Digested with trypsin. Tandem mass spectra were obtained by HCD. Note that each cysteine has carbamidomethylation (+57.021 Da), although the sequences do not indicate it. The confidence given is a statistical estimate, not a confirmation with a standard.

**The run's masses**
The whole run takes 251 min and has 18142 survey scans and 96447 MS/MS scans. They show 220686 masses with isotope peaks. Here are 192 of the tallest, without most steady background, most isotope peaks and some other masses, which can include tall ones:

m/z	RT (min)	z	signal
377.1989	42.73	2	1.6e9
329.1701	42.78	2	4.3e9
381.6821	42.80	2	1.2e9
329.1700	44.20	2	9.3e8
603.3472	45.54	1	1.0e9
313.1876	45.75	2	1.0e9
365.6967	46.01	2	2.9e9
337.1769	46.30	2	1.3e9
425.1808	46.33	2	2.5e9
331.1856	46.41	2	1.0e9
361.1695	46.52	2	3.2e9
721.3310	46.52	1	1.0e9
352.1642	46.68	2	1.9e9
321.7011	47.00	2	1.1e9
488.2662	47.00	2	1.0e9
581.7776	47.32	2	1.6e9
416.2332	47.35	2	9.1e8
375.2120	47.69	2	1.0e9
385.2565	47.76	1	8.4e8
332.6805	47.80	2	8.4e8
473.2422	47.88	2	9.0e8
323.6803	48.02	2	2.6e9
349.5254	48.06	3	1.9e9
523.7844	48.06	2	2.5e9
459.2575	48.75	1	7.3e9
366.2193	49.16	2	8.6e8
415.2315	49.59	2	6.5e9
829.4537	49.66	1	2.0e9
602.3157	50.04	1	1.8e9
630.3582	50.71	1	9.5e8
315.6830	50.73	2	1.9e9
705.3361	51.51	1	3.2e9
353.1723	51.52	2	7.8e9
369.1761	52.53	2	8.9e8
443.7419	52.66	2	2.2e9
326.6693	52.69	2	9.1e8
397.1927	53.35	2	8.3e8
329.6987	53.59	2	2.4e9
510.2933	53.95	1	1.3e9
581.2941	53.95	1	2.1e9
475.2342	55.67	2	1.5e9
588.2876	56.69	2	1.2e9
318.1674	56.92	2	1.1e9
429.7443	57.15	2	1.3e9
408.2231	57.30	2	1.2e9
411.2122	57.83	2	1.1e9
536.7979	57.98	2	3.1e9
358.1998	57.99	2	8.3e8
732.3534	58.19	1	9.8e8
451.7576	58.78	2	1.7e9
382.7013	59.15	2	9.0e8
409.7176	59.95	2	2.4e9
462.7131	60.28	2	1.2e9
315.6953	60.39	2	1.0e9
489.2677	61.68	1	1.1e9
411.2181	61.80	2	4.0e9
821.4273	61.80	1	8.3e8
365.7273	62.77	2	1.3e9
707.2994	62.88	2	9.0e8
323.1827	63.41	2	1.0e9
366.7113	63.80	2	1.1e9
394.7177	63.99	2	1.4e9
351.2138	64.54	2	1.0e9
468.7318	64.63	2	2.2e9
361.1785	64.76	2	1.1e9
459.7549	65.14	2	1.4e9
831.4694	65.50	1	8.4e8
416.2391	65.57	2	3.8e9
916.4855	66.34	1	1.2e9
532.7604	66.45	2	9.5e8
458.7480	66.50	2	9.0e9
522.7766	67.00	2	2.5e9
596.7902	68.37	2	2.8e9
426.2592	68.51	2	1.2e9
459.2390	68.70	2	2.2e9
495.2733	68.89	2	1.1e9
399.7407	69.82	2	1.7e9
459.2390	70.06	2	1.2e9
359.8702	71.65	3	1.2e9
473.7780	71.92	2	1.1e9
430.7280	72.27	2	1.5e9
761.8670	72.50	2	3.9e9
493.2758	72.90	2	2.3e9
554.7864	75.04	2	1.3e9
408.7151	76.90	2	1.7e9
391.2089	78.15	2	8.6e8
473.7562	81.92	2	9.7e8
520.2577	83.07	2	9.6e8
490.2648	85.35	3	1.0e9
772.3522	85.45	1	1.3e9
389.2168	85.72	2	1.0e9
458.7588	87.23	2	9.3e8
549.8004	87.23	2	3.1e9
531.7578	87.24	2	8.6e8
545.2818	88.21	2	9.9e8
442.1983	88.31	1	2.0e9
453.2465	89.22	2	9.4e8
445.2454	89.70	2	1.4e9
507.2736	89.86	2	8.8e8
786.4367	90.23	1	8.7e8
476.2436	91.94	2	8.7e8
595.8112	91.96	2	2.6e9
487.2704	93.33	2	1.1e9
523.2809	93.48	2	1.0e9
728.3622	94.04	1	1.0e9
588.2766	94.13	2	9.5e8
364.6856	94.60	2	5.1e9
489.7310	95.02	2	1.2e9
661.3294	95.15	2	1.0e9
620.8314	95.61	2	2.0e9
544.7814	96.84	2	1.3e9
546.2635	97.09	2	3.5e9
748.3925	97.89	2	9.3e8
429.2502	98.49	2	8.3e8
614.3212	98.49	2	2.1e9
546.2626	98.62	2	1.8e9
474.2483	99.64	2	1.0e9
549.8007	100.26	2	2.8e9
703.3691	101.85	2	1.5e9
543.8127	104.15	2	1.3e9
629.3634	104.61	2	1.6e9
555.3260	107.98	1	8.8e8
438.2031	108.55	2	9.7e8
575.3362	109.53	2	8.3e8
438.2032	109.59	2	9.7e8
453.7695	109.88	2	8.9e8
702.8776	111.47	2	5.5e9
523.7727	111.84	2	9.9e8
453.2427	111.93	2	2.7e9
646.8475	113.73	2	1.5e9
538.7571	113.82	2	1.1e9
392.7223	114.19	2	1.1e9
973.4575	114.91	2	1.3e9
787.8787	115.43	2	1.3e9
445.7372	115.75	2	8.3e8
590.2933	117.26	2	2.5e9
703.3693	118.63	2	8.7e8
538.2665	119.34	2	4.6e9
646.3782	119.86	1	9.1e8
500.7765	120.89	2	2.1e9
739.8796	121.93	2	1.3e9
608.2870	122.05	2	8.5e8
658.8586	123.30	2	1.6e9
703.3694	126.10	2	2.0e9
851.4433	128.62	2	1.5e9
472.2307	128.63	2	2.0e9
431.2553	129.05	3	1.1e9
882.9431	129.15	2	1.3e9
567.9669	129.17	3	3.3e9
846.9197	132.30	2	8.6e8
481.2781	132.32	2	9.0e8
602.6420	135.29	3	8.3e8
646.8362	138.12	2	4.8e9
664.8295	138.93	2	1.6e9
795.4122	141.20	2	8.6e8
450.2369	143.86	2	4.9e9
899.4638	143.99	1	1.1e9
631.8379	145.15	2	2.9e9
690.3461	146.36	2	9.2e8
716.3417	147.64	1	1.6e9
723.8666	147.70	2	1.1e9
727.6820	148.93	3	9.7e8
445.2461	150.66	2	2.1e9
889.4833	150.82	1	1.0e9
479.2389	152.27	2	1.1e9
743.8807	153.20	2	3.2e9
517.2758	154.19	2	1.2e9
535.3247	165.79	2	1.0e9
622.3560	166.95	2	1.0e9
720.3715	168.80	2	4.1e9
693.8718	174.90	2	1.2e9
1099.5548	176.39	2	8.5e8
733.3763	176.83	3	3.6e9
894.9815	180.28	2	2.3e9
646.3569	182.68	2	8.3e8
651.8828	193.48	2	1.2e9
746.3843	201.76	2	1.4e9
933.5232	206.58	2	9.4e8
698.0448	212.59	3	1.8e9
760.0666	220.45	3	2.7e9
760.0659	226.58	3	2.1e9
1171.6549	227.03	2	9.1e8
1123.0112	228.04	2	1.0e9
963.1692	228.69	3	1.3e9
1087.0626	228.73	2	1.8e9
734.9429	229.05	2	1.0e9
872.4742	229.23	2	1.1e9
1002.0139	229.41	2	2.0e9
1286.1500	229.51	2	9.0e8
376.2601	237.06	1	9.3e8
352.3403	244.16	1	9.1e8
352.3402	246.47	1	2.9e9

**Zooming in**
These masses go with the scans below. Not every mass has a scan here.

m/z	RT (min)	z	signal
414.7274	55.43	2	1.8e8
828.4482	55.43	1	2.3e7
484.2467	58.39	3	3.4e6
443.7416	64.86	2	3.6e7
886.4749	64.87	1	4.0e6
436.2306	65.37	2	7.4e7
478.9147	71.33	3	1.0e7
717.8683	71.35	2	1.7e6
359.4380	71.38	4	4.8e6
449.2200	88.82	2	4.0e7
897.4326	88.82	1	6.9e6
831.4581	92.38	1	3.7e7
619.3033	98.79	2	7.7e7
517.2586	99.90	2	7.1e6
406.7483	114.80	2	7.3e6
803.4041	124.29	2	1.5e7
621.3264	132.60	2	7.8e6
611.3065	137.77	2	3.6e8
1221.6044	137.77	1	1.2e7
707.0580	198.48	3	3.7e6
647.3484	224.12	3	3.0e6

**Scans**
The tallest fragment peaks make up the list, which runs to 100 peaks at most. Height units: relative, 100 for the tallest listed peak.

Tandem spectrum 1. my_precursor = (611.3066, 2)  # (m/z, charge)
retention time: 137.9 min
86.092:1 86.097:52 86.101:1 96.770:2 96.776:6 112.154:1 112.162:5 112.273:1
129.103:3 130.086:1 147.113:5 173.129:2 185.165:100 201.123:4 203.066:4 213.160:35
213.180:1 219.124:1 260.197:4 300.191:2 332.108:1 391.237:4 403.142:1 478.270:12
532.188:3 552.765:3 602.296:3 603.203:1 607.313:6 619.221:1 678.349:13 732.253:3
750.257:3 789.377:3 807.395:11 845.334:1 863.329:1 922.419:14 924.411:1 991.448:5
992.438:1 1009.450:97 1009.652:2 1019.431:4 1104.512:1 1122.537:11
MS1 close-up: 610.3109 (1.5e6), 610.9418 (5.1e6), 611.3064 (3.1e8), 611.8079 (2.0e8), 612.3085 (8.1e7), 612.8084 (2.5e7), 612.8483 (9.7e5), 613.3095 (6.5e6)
Ions assigned: y1 147.113 | y2 260.197 | y3 391.237 | y6 678.349 | y7 807.395 | y8 922.419 | y9 1009.450 | y10 1122.537 | b2 213.160 | b3 300.191 | y1-H2O 129.103 | y1-NH3 130.086 | y7-H2O 789.377 | y9-H2O 991.448 | y10-H2O^2 552.765 | a2 185.165 | prec-H2O^2 602.296 | int. LS-CO 173.129 | int. LS 201.123 | int. SD 203.066 | int. SDE 332.108 | L/I immonium 86.097
Suggested sequence: VLSDESEAMLK
Chance of being right: 0.99

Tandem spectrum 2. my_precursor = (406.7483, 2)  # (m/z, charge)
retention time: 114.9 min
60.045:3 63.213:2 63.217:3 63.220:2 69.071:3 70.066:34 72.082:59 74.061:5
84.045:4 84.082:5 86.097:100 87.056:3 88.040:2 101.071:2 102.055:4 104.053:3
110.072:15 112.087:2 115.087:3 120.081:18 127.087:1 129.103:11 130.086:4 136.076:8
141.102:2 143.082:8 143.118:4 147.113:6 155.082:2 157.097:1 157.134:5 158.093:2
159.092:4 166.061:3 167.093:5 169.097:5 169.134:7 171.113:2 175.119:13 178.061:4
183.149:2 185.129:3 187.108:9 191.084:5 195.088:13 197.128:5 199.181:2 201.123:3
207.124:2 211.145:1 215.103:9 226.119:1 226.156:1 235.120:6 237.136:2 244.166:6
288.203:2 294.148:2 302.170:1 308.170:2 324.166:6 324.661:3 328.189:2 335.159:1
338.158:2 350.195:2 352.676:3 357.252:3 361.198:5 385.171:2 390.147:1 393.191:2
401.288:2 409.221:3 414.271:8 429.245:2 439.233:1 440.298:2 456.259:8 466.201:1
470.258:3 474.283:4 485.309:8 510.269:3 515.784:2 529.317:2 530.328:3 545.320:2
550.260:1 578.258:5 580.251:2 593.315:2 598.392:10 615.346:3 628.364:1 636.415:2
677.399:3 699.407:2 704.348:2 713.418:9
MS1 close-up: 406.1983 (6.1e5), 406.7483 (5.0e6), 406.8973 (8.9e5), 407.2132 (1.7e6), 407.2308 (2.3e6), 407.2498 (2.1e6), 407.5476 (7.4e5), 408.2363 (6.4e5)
Ions assigned: y1 147.113 | y3 357.252 | y4 414.271 | y5 485.309 | y6 598.392 | y7 713.418 | b2 215.103 | b3 328.189 | y1-H2O 129.103 | y1-NH3 130.086 | a2 187.108 | int. GP-CO 127.087 | int. GP 155.082 | int. LA-CO 157.134 | int. PL-CO 183.149 | int. LA 185.129 | int. PL 211.145 | int. AGP 226.119 | P immonium 70.066 | V immonium 72.082 | K-NH3 immonium 84.082 | L/I immonium 86.097 | D immonium 88.040
Suggested sequence: VDLAGPLK
Chance of being right: 0.85

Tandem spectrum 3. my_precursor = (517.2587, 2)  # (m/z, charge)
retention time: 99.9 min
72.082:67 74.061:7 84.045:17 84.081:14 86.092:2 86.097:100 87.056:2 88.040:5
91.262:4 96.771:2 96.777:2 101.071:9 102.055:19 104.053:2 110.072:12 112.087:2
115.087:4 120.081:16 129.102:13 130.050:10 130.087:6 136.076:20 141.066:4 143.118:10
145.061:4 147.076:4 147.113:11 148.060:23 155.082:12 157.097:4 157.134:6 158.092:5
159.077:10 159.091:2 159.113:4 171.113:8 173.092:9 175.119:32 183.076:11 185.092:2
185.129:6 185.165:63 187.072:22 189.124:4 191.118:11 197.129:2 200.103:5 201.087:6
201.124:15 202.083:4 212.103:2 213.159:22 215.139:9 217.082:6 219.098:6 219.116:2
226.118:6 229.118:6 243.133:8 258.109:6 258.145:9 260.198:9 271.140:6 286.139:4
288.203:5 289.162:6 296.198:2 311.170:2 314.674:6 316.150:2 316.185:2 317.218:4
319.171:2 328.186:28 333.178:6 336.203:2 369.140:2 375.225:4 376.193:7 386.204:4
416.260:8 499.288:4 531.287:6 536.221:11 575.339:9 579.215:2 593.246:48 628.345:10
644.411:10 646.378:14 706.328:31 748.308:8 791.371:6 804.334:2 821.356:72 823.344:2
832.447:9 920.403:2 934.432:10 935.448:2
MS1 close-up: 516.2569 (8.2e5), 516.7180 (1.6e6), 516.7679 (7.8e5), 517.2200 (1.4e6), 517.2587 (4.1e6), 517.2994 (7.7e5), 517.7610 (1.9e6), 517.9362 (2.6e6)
Ions assigned: y1 175.119 | y3 319.171 | y4 376.193 | y5 536.221 | y6 593.246 | y7 706.328 | y8 821.356 | y9 934.432 | b2 213.159 | b3 328.186 | y1-NH3 158.092 | y8-NH3 804.334 | a2 185.165 | int. LG-CO 143.118 | int. GS 145.061 | int. LG 171.113 | int. LD-CO 201.124 | int. GSG 202.083 | int. LD 229.118 | int. DLG 286.139 | V immonium 72.082 | L/I immonium 86.097 | D immonium 88.040 | R-NH3 immonium 112.087
Suggested sequence: VLDLGCGSGR
Chance of being right: 0.99

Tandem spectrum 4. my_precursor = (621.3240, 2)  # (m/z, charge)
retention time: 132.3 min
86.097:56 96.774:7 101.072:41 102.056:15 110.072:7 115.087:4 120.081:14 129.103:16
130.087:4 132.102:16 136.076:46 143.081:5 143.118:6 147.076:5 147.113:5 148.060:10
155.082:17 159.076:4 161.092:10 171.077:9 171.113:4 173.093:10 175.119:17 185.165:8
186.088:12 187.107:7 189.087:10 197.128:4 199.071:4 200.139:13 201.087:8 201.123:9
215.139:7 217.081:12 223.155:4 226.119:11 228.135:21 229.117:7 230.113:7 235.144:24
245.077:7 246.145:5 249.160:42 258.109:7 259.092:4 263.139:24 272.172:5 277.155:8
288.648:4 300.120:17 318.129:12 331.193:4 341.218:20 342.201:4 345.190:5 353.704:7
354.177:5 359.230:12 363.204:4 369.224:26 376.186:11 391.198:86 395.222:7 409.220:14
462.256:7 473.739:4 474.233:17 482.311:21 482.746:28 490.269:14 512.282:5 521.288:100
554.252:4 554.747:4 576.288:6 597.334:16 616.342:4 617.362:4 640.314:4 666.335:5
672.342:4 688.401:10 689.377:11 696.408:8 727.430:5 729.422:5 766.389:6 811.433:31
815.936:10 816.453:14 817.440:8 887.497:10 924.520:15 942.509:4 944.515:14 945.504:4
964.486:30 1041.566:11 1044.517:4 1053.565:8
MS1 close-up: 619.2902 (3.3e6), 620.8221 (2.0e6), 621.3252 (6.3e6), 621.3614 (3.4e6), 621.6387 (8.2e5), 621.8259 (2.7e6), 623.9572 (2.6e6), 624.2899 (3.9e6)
Ions assigned: none
Suggested sequence: not identified

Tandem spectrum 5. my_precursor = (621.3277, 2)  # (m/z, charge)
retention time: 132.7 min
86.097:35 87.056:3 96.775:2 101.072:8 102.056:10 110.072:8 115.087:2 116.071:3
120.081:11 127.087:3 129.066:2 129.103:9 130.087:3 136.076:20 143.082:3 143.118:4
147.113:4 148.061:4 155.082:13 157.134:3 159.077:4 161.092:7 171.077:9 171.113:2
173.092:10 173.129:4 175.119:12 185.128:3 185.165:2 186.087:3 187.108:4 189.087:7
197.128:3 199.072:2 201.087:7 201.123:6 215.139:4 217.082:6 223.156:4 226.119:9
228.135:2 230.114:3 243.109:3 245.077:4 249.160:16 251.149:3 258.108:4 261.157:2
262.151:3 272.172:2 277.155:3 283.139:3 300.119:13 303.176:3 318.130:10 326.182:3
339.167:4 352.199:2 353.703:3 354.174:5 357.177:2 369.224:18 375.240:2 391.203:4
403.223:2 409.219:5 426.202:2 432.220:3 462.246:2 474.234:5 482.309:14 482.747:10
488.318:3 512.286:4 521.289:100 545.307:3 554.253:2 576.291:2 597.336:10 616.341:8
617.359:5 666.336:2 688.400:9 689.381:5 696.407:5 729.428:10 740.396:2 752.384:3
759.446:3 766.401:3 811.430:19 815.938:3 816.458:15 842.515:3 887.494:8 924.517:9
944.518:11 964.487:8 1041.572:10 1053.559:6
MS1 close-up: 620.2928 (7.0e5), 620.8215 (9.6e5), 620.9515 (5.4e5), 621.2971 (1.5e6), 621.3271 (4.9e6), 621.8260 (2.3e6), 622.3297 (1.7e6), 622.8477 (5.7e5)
Ions assigned: none
Suggested sequence: unknown

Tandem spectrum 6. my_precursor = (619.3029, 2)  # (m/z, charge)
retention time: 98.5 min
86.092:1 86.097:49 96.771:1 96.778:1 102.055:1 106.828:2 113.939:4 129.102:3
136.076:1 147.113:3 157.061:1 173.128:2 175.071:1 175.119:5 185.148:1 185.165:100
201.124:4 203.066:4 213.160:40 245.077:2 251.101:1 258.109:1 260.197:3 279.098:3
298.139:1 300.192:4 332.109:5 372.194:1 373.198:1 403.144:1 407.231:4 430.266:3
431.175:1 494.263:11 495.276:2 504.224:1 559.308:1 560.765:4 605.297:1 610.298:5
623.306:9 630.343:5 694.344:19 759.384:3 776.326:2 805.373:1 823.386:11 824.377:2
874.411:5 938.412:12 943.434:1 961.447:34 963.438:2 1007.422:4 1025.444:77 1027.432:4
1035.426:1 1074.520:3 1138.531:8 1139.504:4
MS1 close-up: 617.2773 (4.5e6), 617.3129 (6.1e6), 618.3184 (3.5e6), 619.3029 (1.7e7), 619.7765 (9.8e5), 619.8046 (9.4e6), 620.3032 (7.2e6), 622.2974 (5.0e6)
Compared with scan 1, this peptide measures about 15.99 Da heavier. Shared peaks include that scan's b2, b3, y1 and y2. Moved by the same mass: that scan's y3 to 407.231, y6 to 694.344, y7 to 823.386, y8 to 938.412, y9 to 1025.444.
Ions assigned: y1 147.113 | y2 260.197 | y3 407.231 | y6 694.344 | y7 823.386 | y8 938.412 | y9 1025.444 | y10 1138.531 | b2 213.160 | b3 300.192 | y1-H2O 129.102 | y6-CH4SO 630.343 | y7-CH4SO 759.384 | y7-H2O 805.373 | y8-CH4SO 874.411 | y9-CH4SO 961.447 | y9-H2O^2 504.224 | y10-H2O^2 560.765 | a2 185.165 | prec-H2O^2 610.298 | int. LS-CO 173.128 | int. SD-CO 175.071 | int. LS 201.124 | int. SD 203.066 | int. DE 245.077 | int. SDE 332.109 | L/I immonium 86.097 | E immonium 102.055
Suggested sequence: VLSDESEAM[+15.9949]LK
Chance of being right: 0.99

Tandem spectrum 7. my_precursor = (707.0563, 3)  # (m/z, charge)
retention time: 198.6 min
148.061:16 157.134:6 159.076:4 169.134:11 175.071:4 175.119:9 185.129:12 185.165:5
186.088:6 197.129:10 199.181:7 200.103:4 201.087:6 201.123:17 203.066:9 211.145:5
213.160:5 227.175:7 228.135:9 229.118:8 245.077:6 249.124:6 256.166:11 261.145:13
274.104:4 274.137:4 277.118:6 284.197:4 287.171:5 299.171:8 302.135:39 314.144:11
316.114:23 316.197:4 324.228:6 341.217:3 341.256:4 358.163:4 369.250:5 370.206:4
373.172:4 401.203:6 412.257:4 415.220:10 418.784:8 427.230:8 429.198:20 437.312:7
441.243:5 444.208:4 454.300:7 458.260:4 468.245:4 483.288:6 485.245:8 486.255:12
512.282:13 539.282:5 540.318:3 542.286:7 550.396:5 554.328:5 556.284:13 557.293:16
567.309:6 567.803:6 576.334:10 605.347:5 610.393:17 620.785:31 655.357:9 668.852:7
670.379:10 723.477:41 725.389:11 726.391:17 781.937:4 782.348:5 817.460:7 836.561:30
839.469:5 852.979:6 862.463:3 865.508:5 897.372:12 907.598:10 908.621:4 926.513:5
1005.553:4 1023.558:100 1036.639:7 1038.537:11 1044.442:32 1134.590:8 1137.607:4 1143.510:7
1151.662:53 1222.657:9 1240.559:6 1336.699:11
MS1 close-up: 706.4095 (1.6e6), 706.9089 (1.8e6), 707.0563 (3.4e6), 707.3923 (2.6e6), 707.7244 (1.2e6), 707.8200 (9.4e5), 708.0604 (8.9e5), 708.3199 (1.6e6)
Ions assigned: y5 485.245 | y6 556.284 | y7 655.357 | y8 726.391 | y9 839.469 | y10 926.513 | y11 1023.558 | y11^2 512.282 | y13 1222.657 | y14 1336.699 | y14^2 668.852 | y15^2 725.389 | y16^2 781.937 | y17^2 817.460 | y18^2 852.979 | b2 203.066 | b3 302.135 | b4 415.220 | b5 486.255 | b6 557.293 | b7 670.379 | y11-H2O 1005.553 | y12-NH3 1134.590 | y12-H2O^2 567.309 | y12-NH3^2 567.803 | b5-H2O 468.245 | b6-H2O 539.282 | a2 175.071 | a3 274.137 | a5 458.260 | int. VAG 228.135 | int. LAA 256.166 | int. VLA 284.197 | int. INA 299.171 | int. NAQ 314.144 | int. LIN 341.217 | int. LAAL 369.250 | int. ALIN 412.257 | int. INAQ 427.230
Suggested sequence: SDVLAALINAQPSIAVAGSHGK
Chance of being right: 0.99

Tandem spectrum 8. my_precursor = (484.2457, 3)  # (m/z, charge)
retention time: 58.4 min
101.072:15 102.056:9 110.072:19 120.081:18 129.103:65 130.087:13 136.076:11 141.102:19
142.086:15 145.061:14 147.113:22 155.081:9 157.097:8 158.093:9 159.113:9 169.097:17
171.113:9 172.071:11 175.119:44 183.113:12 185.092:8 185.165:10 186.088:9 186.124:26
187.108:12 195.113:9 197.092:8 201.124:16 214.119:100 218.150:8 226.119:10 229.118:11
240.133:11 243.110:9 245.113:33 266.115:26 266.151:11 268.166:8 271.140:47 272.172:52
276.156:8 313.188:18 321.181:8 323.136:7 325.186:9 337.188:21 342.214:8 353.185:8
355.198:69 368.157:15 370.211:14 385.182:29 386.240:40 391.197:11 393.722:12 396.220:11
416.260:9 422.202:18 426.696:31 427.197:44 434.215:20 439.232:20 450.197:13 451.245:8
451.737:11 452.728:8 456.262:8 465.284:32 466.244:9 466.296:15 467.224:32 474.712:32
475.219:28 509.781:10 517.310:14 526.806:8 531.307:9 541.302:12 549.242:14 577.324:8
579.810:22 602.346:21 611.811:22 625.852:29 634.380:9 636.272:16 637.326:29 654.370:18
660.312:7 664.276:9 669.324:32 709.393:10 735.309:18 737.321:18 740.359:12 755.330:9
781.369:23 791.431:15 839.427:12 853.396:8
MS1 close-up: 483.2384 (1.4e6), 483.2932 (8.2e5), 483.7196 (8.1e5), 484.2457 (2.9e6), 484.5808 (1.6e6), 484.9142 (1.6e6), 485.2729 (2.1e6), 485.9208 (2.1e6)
Ions assigned: y1 175.119 | y4 416.260 | y5 517.310 | y6 654.370 | y7 791.431 | y7^2 396.220 | y9^2 509.781 | y11^2 611.811 | y12^2 669.324 | b2 229.118 | y1-NH3 158.093 | y3-NH3 342.214 | y8-H2O^2 451.245 | y8-NH3^2 451.737 | y11-CH4SO^2 579.810 | y12-CH4SO^2 637.326 | a2 201.124 | Q immonium 101.072 | H immonium 110.072
Suggested sequence: IDGM[+15.9949]VQHHTGALR
Chance of being right: 0.90

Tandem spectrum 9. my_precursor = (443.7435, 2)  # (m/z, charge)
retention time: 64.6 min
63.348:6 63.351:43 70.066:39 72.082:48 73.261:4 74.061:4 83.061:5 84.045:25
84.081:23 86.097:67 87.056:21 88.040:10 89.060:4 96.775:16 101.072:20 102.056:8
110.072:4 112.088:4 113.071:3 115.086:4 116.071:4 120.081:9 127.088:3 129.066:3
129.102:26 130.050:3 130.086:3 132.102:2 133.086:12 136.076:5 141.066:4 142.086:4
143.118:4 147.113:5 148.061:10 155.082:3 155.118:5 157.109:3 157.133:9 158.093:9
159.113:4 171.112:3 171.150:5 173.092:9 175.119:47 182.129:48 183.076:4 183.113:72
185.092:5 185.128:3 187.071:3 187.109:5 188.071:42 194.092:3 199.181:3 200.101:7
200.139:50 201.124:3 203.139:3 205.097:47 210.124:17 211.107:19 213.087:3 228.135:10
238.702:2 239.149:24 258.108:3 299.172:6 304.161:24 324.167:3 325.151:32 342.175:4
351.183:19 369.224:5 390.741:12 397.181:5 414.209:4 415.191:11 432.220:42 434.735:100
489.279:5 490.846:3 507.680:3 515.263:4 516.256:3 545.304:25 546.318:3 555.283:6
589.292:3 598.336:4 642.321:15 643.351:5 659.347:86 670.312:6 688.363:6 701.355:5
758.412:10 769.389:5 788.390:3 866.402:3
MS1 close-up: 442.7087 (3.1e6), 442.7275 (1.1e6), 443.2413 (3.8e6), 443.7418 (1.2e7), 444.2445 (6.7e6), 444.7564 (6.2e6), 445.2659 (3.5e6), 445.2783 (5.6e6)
Ions assigned: y1 175.119 | y2 304.161 | y3 432.220 | y4 545.304 | y5 659.347 | y6 758.412 | b2 228.135 | b3 342.175 | y1-H2O 157.109 | y1-NH3 158.093 | y3-H2O 414.209 | y3-NH3 415.191 | y5-NH3 642.321 | b2-H2O 210.124 | b2-NH3 211.107 | b3-H2O 324.167 | b3-NH3 325.151 | a1 101.072 | a2 200.139 | prec-H2O^2 434.735 | int. QE 258.108 | V immonium 72.082 | E-H2O immonium 84.045 | L/I immonium 86.097 | N immonium 87.056 | E immonium 102.056 | R-NH3 immonium 112.088
Suggested sequence: QVNLQER
Chance of being right: 0.99

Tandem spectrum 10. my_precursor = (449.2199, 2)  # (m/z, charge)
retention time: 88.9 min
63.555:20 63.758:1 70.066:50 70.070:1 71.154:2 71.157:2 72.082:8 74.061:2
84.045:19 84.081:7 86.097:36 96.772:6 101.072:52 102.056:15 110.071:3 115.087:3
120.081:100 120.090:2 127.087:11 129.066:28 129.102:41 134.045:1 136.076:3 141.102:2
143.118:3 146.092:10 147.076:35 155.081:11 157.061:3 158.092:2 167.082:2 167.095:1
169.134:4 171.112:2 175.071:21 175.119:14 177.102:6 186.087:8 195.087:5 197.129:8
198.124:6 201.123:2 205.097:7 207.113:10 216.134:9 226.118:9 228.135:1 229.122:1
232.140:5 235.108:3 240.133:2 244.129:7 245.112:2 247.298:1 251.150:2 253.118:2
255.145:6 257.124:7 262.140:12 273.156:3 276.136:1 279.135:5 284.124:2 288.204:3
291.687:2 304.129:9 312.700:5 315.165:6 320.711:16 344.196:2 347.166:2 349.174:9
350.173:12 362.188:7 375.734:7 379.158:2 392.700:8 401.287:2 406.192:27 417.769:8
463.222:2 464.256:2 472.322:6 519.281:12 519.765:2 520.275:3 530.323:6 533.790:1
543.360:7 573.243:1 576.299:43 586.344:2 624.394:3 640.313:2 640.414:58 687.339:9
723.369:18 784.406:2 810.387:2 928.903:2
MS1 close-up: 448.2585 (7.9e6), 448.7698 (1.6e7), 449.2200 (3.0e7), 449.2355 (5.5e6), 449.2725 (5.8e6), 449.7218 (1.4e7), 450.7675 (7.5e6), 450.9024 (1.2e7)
Ions assigned: y1 134.045 | y2 262.140 | y3 349.174 | y4 406.192 | y5 519.281 | y6 576.299 | y7 723.369 | y7^2 362.188 | y8 810.387 | b2 175.071 | b4 379.158 | y2-H2O 244.129 | y2-NH3 245.112 | y4-NH3^2 195.087 | b2-H2O 157.061 | b3-H2O 304.129 | a2 147.076 | int. GLG 228.135 | int. GSK-H2O 255.145 | int. GSK 273.156 | int. GLGS 315.165 | K-NH3 immonium 84.081 | L/I immonium 86.097 | F immonium 120.081
Suggested sequence: SSFGLGSKD
Chance of being right: 0.99

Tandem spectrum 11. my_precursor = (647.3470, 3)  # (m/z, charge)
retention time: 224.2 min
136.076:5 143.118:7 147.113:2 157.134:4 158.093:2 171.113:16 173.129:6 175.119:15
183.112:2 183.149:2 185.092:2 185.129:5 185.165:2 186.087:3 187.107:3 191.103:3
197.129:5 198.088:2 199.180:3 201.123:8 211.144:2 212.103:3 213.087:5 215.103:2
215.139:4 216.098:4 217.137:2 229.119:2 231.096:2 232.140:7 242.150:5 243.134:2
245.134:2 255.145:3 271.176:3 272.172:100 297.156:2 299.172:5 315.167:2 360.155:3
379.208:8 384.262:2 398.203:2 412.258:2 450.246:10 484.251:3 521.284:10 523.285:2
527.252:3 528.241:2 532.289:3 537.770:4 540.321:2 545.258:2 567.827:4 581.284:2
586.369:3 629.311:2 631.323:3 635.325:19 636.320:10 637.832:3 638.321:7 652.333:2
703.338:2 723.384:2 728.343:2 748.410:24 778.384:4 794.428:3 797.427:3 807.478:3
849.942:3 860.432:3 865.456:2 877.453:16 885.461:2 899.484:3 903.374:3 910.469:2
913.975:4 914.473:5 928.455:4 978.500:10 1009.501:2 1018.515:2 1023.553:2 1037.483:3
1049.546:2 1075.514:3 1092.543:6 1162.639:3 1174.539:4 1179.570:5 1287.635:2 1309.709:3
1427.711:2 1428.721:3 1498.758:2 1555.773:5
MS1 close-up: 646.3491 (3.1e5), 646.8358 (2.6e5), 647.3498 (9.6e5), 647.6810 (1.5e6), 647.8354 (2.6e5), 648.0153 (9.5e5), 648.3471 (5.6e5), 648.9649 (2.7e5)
Ions assigned: y1 175.119 | y2 272.172 | y4 484.251 | y5 631.323 | y6 778.384 | y7 877.453 | y8 1037.483 | y9 1174.539 | y10 1287.635 | y14^2 849.942 | y15^2 885.461 | y16^2 913.975 | b2 171.113 | b3 242.150 | b4 299.172 | b5 412.258 | b10^2 532.289 | b11 1162.639 | b12 1309.709 | y1-NH3 158.093 | y2-NH3 255.145 | y7-NH3 860.432 | b6-NH3 523.285 | a2 143.118 | a4 271.176 | a5 384.262 | int. PD-CO 185.092 | int. GAG 186.087 | int. PD 213.087 | int. FPD 360.155 | y16^2 13C 914.473
Suggested sequence: LGAGLQILHCVFFPDPR
Chance of being right: 0.99

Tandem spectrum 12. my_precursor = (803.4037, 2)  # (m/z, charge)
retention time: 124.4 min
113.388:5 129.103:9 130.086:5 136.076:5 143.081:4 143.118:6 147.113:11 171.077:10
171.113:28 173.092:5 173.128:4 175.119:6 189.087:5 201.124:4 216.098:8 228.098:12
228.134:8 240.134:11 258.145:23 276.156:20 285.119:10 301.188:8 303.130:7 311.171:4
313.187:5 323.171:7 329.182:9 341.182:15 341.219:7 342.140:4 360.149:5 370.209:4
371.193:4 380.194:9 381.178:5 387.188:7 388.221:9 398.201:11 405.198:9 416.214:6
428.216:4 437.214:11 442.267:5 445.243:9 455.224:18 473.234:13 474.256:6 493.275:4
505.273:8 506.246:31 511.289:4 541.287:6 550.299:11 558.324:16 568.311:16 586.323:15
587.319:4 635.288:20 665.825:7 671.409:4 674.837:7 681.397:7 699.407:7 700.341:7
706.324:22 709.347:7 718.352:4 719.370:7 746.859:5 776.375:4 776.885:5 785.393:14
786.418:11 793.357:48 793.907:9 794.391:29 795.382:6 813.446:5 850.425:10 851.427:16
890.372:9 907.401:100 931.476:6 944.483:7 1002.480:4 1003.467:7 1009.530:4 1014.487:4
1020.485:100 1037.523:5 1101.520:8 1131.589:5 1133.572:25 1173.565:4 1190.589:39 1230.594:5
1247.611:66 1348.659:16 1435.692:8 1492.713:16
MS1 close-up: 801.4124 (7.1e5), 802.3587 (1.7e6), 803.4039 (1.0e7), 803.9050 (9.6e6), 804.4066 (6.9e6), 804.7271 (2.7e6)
Ions assigned: y1 147.113 | y2 276.156 | y3 405.198 | y4 506.246 | y5 635.288 | y6 706.324 | y7 793.357 | y8 907.401 | y9 1020.485 | y10 1133.572 | y11 1190.589 | y12 1247.611 | y13 1348.659 | y13^2 674.837 | y14 1435.692 | y14^2 718.352 | y15 1492.713 | y15^2 746.859 | b2 171.113 | b3 258.145 | b5 416.214 | b6 473.234 | b7 586.323 | b8 699.407 | b9 813.446 | y1-H2O 129.103 | y1-NH3 130.086 | y3-H2O 387.188 | y8-NH3 890.372 | y9-H2O 1002.480 | y9-NH3 1003.467 | y11-NH3 1173.565 | y12-NH3 1230.594 | y13-H2O^2 665.825 | y14-H2O^2 709.347 | b3-H2O 240.134 | b4-H2O 341.182 | b5-H2O 398.201 | b6-H2O 455.224 | b7-H2O 568.311 | b8-H2O 681.397 | a2 143.118 | a5 388.221 | a6 445.243 | a7 558.324 | a8 671.409 | prec-H2O^2 794.391 | int. ST-H2O 171.077 | int. ST 189.087 | int. TGG 216.098 | int. LN 228.134 | int. GSTG 303.130 | int. TGGL 329.182 | int. LLN 341.219
Suggested sequence: IGSTGGLLNSAETEEK
Chance of being right: 0.75
Close rivals: LGSTGGLLNSAETEEK, 0.25
The I/L forms fit the peaks equally well.

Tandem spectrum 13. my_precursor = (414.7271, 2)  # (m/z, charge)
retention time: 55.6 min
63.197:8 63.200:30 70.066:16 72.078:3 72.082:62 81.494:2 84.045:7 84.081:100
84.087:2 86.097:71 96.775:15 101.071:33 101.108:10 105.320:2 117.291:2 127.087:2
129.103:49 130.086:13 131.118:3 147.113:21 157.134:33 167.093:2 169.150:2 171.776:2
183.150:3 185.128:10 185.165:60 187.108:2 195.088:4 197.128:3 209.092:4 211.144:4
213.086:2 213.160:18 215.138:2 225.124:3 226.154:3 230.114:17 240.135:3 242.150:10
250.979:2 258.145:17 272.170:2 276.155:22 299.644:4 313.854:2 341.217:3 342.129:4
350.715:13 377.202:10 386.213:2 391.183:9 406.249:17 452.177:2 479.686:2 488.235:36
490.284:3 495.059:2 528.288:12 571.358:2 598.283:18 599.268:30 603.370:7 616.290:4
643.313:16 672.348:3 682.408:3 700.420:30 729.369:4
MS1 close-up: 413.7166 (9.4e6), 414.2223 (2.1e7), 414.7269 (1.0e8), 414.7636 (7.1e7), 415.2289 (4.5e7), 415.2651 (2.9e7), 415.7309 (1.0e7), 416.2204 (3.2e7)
Ions assigned: y1 147.113 | y2 276.155 | y3 391.183 | y4 488.235 | y5 616.290 | y6 729.369 | b2 213.160 | b3 341.217 | y1-H2O 129.103 | y1-NH3 130.086 | y2-H2O 258.145 | y5-H2O 598.283 | y5-NH3 599.268 | y5-H2O^2 299.644 | a2 185.165 | int. PD 213.086 | int. LQ 242.150 | int. PDE 342.129 | P immonium 70.066 | V immonium 72.082 | E-H2O immonium 84.045 | K-NH3 immonium 84.081 | L/I immonium 86.097 | Q immonium 101.071 | K immonium 101.108
Suggested sequence: VLQPDEK
Chance of being right: 0.99

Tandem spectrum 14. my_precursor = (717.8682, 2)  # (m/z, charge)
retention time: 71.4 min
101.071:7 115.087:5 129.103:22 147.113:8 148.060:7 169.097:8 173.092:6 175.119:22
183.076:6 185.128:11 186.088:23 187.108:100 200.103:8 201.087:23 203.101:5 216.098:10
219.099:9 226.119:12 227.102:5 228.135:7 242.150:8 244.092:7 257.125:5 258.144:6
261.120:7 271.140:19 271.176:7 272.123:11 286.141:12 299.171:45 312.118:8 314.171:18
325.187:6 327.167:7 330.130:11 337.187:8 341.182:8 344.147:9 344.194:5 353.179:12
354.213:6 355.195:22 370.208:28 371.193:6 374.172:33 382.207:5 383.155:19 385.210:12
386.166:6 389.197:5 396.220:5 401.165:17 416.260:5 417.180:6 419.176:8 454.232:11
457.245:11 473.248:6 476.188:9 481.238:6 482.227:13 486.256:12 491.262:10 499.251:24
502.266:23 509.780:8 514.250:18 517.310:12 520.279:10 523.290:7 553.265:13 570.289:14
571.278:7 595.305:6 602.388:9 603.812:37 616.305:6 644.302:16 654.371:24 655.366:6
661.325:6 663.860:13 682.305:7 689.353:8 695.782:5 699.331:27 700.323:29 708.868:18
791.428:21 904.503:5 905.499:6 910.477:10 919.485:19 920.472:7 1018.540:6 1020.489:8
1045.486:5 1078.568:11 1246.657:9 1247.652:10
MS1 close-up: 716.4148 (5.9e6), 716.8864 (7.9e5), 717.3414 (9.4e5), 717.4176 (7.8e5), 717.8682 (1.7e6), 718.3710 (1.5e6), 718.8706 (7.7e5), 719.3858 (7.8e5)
Compared with scan 8, this peptide measures about 15.99 Da lighter. Shared peaks include scan 8's y1, y4, y5, y6, y7, y7^2 and y9^2. Shifted by that mass, divided by the ion's charge: that scan's y11^2 to 603.812, y12^2 to 661.325.
Ions assigned: y1 175.119 | y4 416.260 | y5 517.310 | y6 654.371 | y7 791.428 | y7^2 396.220 | y8 919.485 | y9 1018.540 | y9^2 509.780 | y11^2 603.812 | y12^2 661.325 | b3 286.141 | b4 417.180 | b6 644.302 | y2-NH3 271.176 | y11-NH3^2 595.305 | a3 258.144 | prec-H2O^2 708.868 | Q immonium 101.071
Suggested sequence: IDGMVQHHTGALR
Chance of being right: 0.99

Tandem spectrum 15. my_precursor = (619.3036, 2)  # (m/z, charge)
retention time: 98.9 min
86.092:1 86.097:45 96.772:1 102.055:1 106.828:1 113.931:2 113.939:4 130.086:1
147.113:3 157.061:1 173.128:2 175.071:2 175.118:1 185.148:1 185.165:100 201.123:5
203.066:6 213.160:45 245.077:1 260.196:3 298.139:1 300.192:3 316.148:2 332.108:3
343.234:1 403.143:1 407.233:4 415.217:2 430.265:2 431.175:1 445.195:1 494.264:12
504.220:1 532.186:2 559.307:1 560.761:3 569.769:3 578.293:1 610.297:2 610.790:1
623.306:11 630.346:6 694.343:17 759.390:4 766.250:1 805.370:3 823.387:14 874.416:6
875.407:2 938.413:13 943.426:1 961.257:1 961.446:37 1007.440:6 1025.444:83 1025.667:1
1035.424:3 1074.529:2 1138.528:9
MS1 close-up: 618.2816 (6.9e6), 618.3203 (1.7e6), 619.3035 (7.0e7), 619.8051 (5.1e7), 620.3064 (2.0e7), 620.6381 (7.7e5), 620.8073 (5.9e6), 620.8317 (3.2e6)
The same precursor as scan 6 and at about the same time. Shared peaks include scan 6's y1, y2, y3, y6, y7, y8, y9 and y10.
Ions assigned: y1 147.113 | y2 260.196 | y3 407.233 | y6 694.343 | y7 823.387 | y8 938.413 | y9 1025.444 | y10 1138.528 | y10^2 569.769 | b2 213.160 | b3 300.192 | b4 415.217 | y1-NH3 130.086 | y3-CH4SO 343.234 | y6-CH4SO 630.346 | y7-CH4SO 759.390 | y7-H2O 805.370 | y8-CH4SO 874.416 | y9-CH4SO 961.446 | y9-H2O 1007.440 | y9-H2O^2 504.220 | y10-CH4SO 1074.529 | y10-H2O^2 560.761 | a2 185.165 | prec-H2O^2 610.297 | prec-NH3^2 610.790 | int. LS-CO 173.128 | int. SD-CO 175.071 | int. LS 201.123 | int. SD 203.066 | int. DE 245.077 | int. LSD-H2O 298.139 | int. LSD 316.148 | int. SDE 332.108 | int. LSDE 445.195 | L/I immonium 86.097 | E immonium 102.055
Suggested sequence: VLSDESEAM[+15.9949]LK
Chance of being right: 0.99

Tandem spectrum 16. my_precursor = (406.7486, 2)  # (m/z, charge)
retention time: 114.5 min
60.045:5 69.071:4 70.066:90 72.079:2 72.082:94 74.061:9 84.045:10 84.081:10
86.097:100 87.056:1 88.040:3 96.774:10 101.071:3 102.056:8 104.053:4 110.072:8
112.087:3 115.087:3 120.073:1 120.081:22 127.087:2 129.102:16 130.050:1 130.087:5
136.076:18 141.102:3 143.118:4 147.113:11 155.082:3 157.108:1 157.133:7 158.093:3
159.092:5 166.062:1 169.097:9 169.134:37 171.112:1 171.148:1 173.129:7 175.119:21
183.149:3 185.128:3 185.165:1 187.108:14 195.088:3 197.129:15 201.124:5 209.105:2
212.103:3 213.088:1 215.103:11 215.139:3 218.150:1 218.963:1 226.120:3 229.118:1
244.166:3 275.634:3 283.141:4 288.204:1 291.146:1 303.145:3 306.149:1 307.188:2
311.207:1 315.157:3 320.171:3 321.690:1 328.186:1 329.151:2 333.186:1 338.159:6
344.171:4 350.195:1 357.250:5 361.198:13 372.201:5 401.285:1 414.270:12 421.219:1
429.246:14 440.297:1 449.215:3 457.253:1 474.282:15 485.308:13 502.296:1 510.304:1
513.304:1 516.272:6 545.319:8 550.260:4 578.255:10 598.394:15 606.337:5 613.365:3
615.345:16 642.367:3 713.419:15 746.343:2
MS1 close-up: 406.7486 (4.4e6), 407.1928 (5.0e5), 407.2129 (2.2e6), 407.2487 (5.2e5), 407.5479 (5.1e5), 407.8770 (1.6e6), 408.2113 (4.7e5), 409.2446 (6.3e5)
Same precursor as scan 2 and at about the same time. Shared peaks include that scan's b2, b3, y1, y3, y4, y5, y6 and y7.
Ions assigned: y1 147.113 | y3 357.250 | y4 414.270 | y5 485.308 | y6 598.394 | y7 713.419 | b2 215.103 | b3 328.186 | y1-H2O 129.102 | y1-NH3 130.087 | a2 187.108 | int. GP-CO 127.087 | int. GP 155.082 | int. LA-CO 157.133 | int. LA 185.128 | int. DL-CO 201.124 | int. AGP 226.120 | int. DL 229.118 | P immonium 70.066 | V immonium 72.082 | K-NH3 immonium 84.081 | L/I immonium 86.097 | D immonium 88.040
Suggested sequence: VDLAGPLK
Chance of being right: 0.85

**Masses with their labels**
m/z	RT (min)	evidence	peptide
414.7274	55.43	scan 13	VLQPDEK
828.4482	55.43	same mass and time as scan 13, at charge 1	VLQPDEK
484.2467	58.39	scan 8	IDGM[+15.9949]VQHHTGALR
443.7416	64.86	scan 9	QVNLQER
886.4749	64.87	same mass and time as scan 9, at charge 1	QVNLQER
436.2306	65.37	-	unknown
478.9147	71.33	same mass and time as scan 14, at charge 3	IDGMVQHHTGALR
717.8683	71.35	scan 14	IDGMVQHHTGALR
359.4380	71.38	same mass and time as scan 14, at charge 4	IDGMVQHHTGALR
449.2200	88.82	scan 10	SSFGLGSKD
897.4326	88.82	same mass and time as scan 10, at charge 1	SSFGLGSKD
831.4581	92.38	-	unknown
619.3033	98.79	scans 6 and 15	VLSDESEAM[+15.9949]LK
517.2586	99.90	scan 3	VLDLGCGSGR
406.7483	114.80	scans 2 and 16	VDLAGPLK
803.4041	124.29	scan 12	IGSTGGLLNSAETEEK (I or L uncertain)
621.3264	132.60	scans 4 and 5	unknown
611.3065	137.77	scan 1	VLSDESEAMLK
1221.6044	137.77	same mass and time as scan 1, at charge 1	VLSDESEAMLK
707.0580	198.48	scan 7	SDVLAALINAQPSIAVAGSHGK
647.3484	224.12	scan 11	LGAGLQILHCVFFPDPR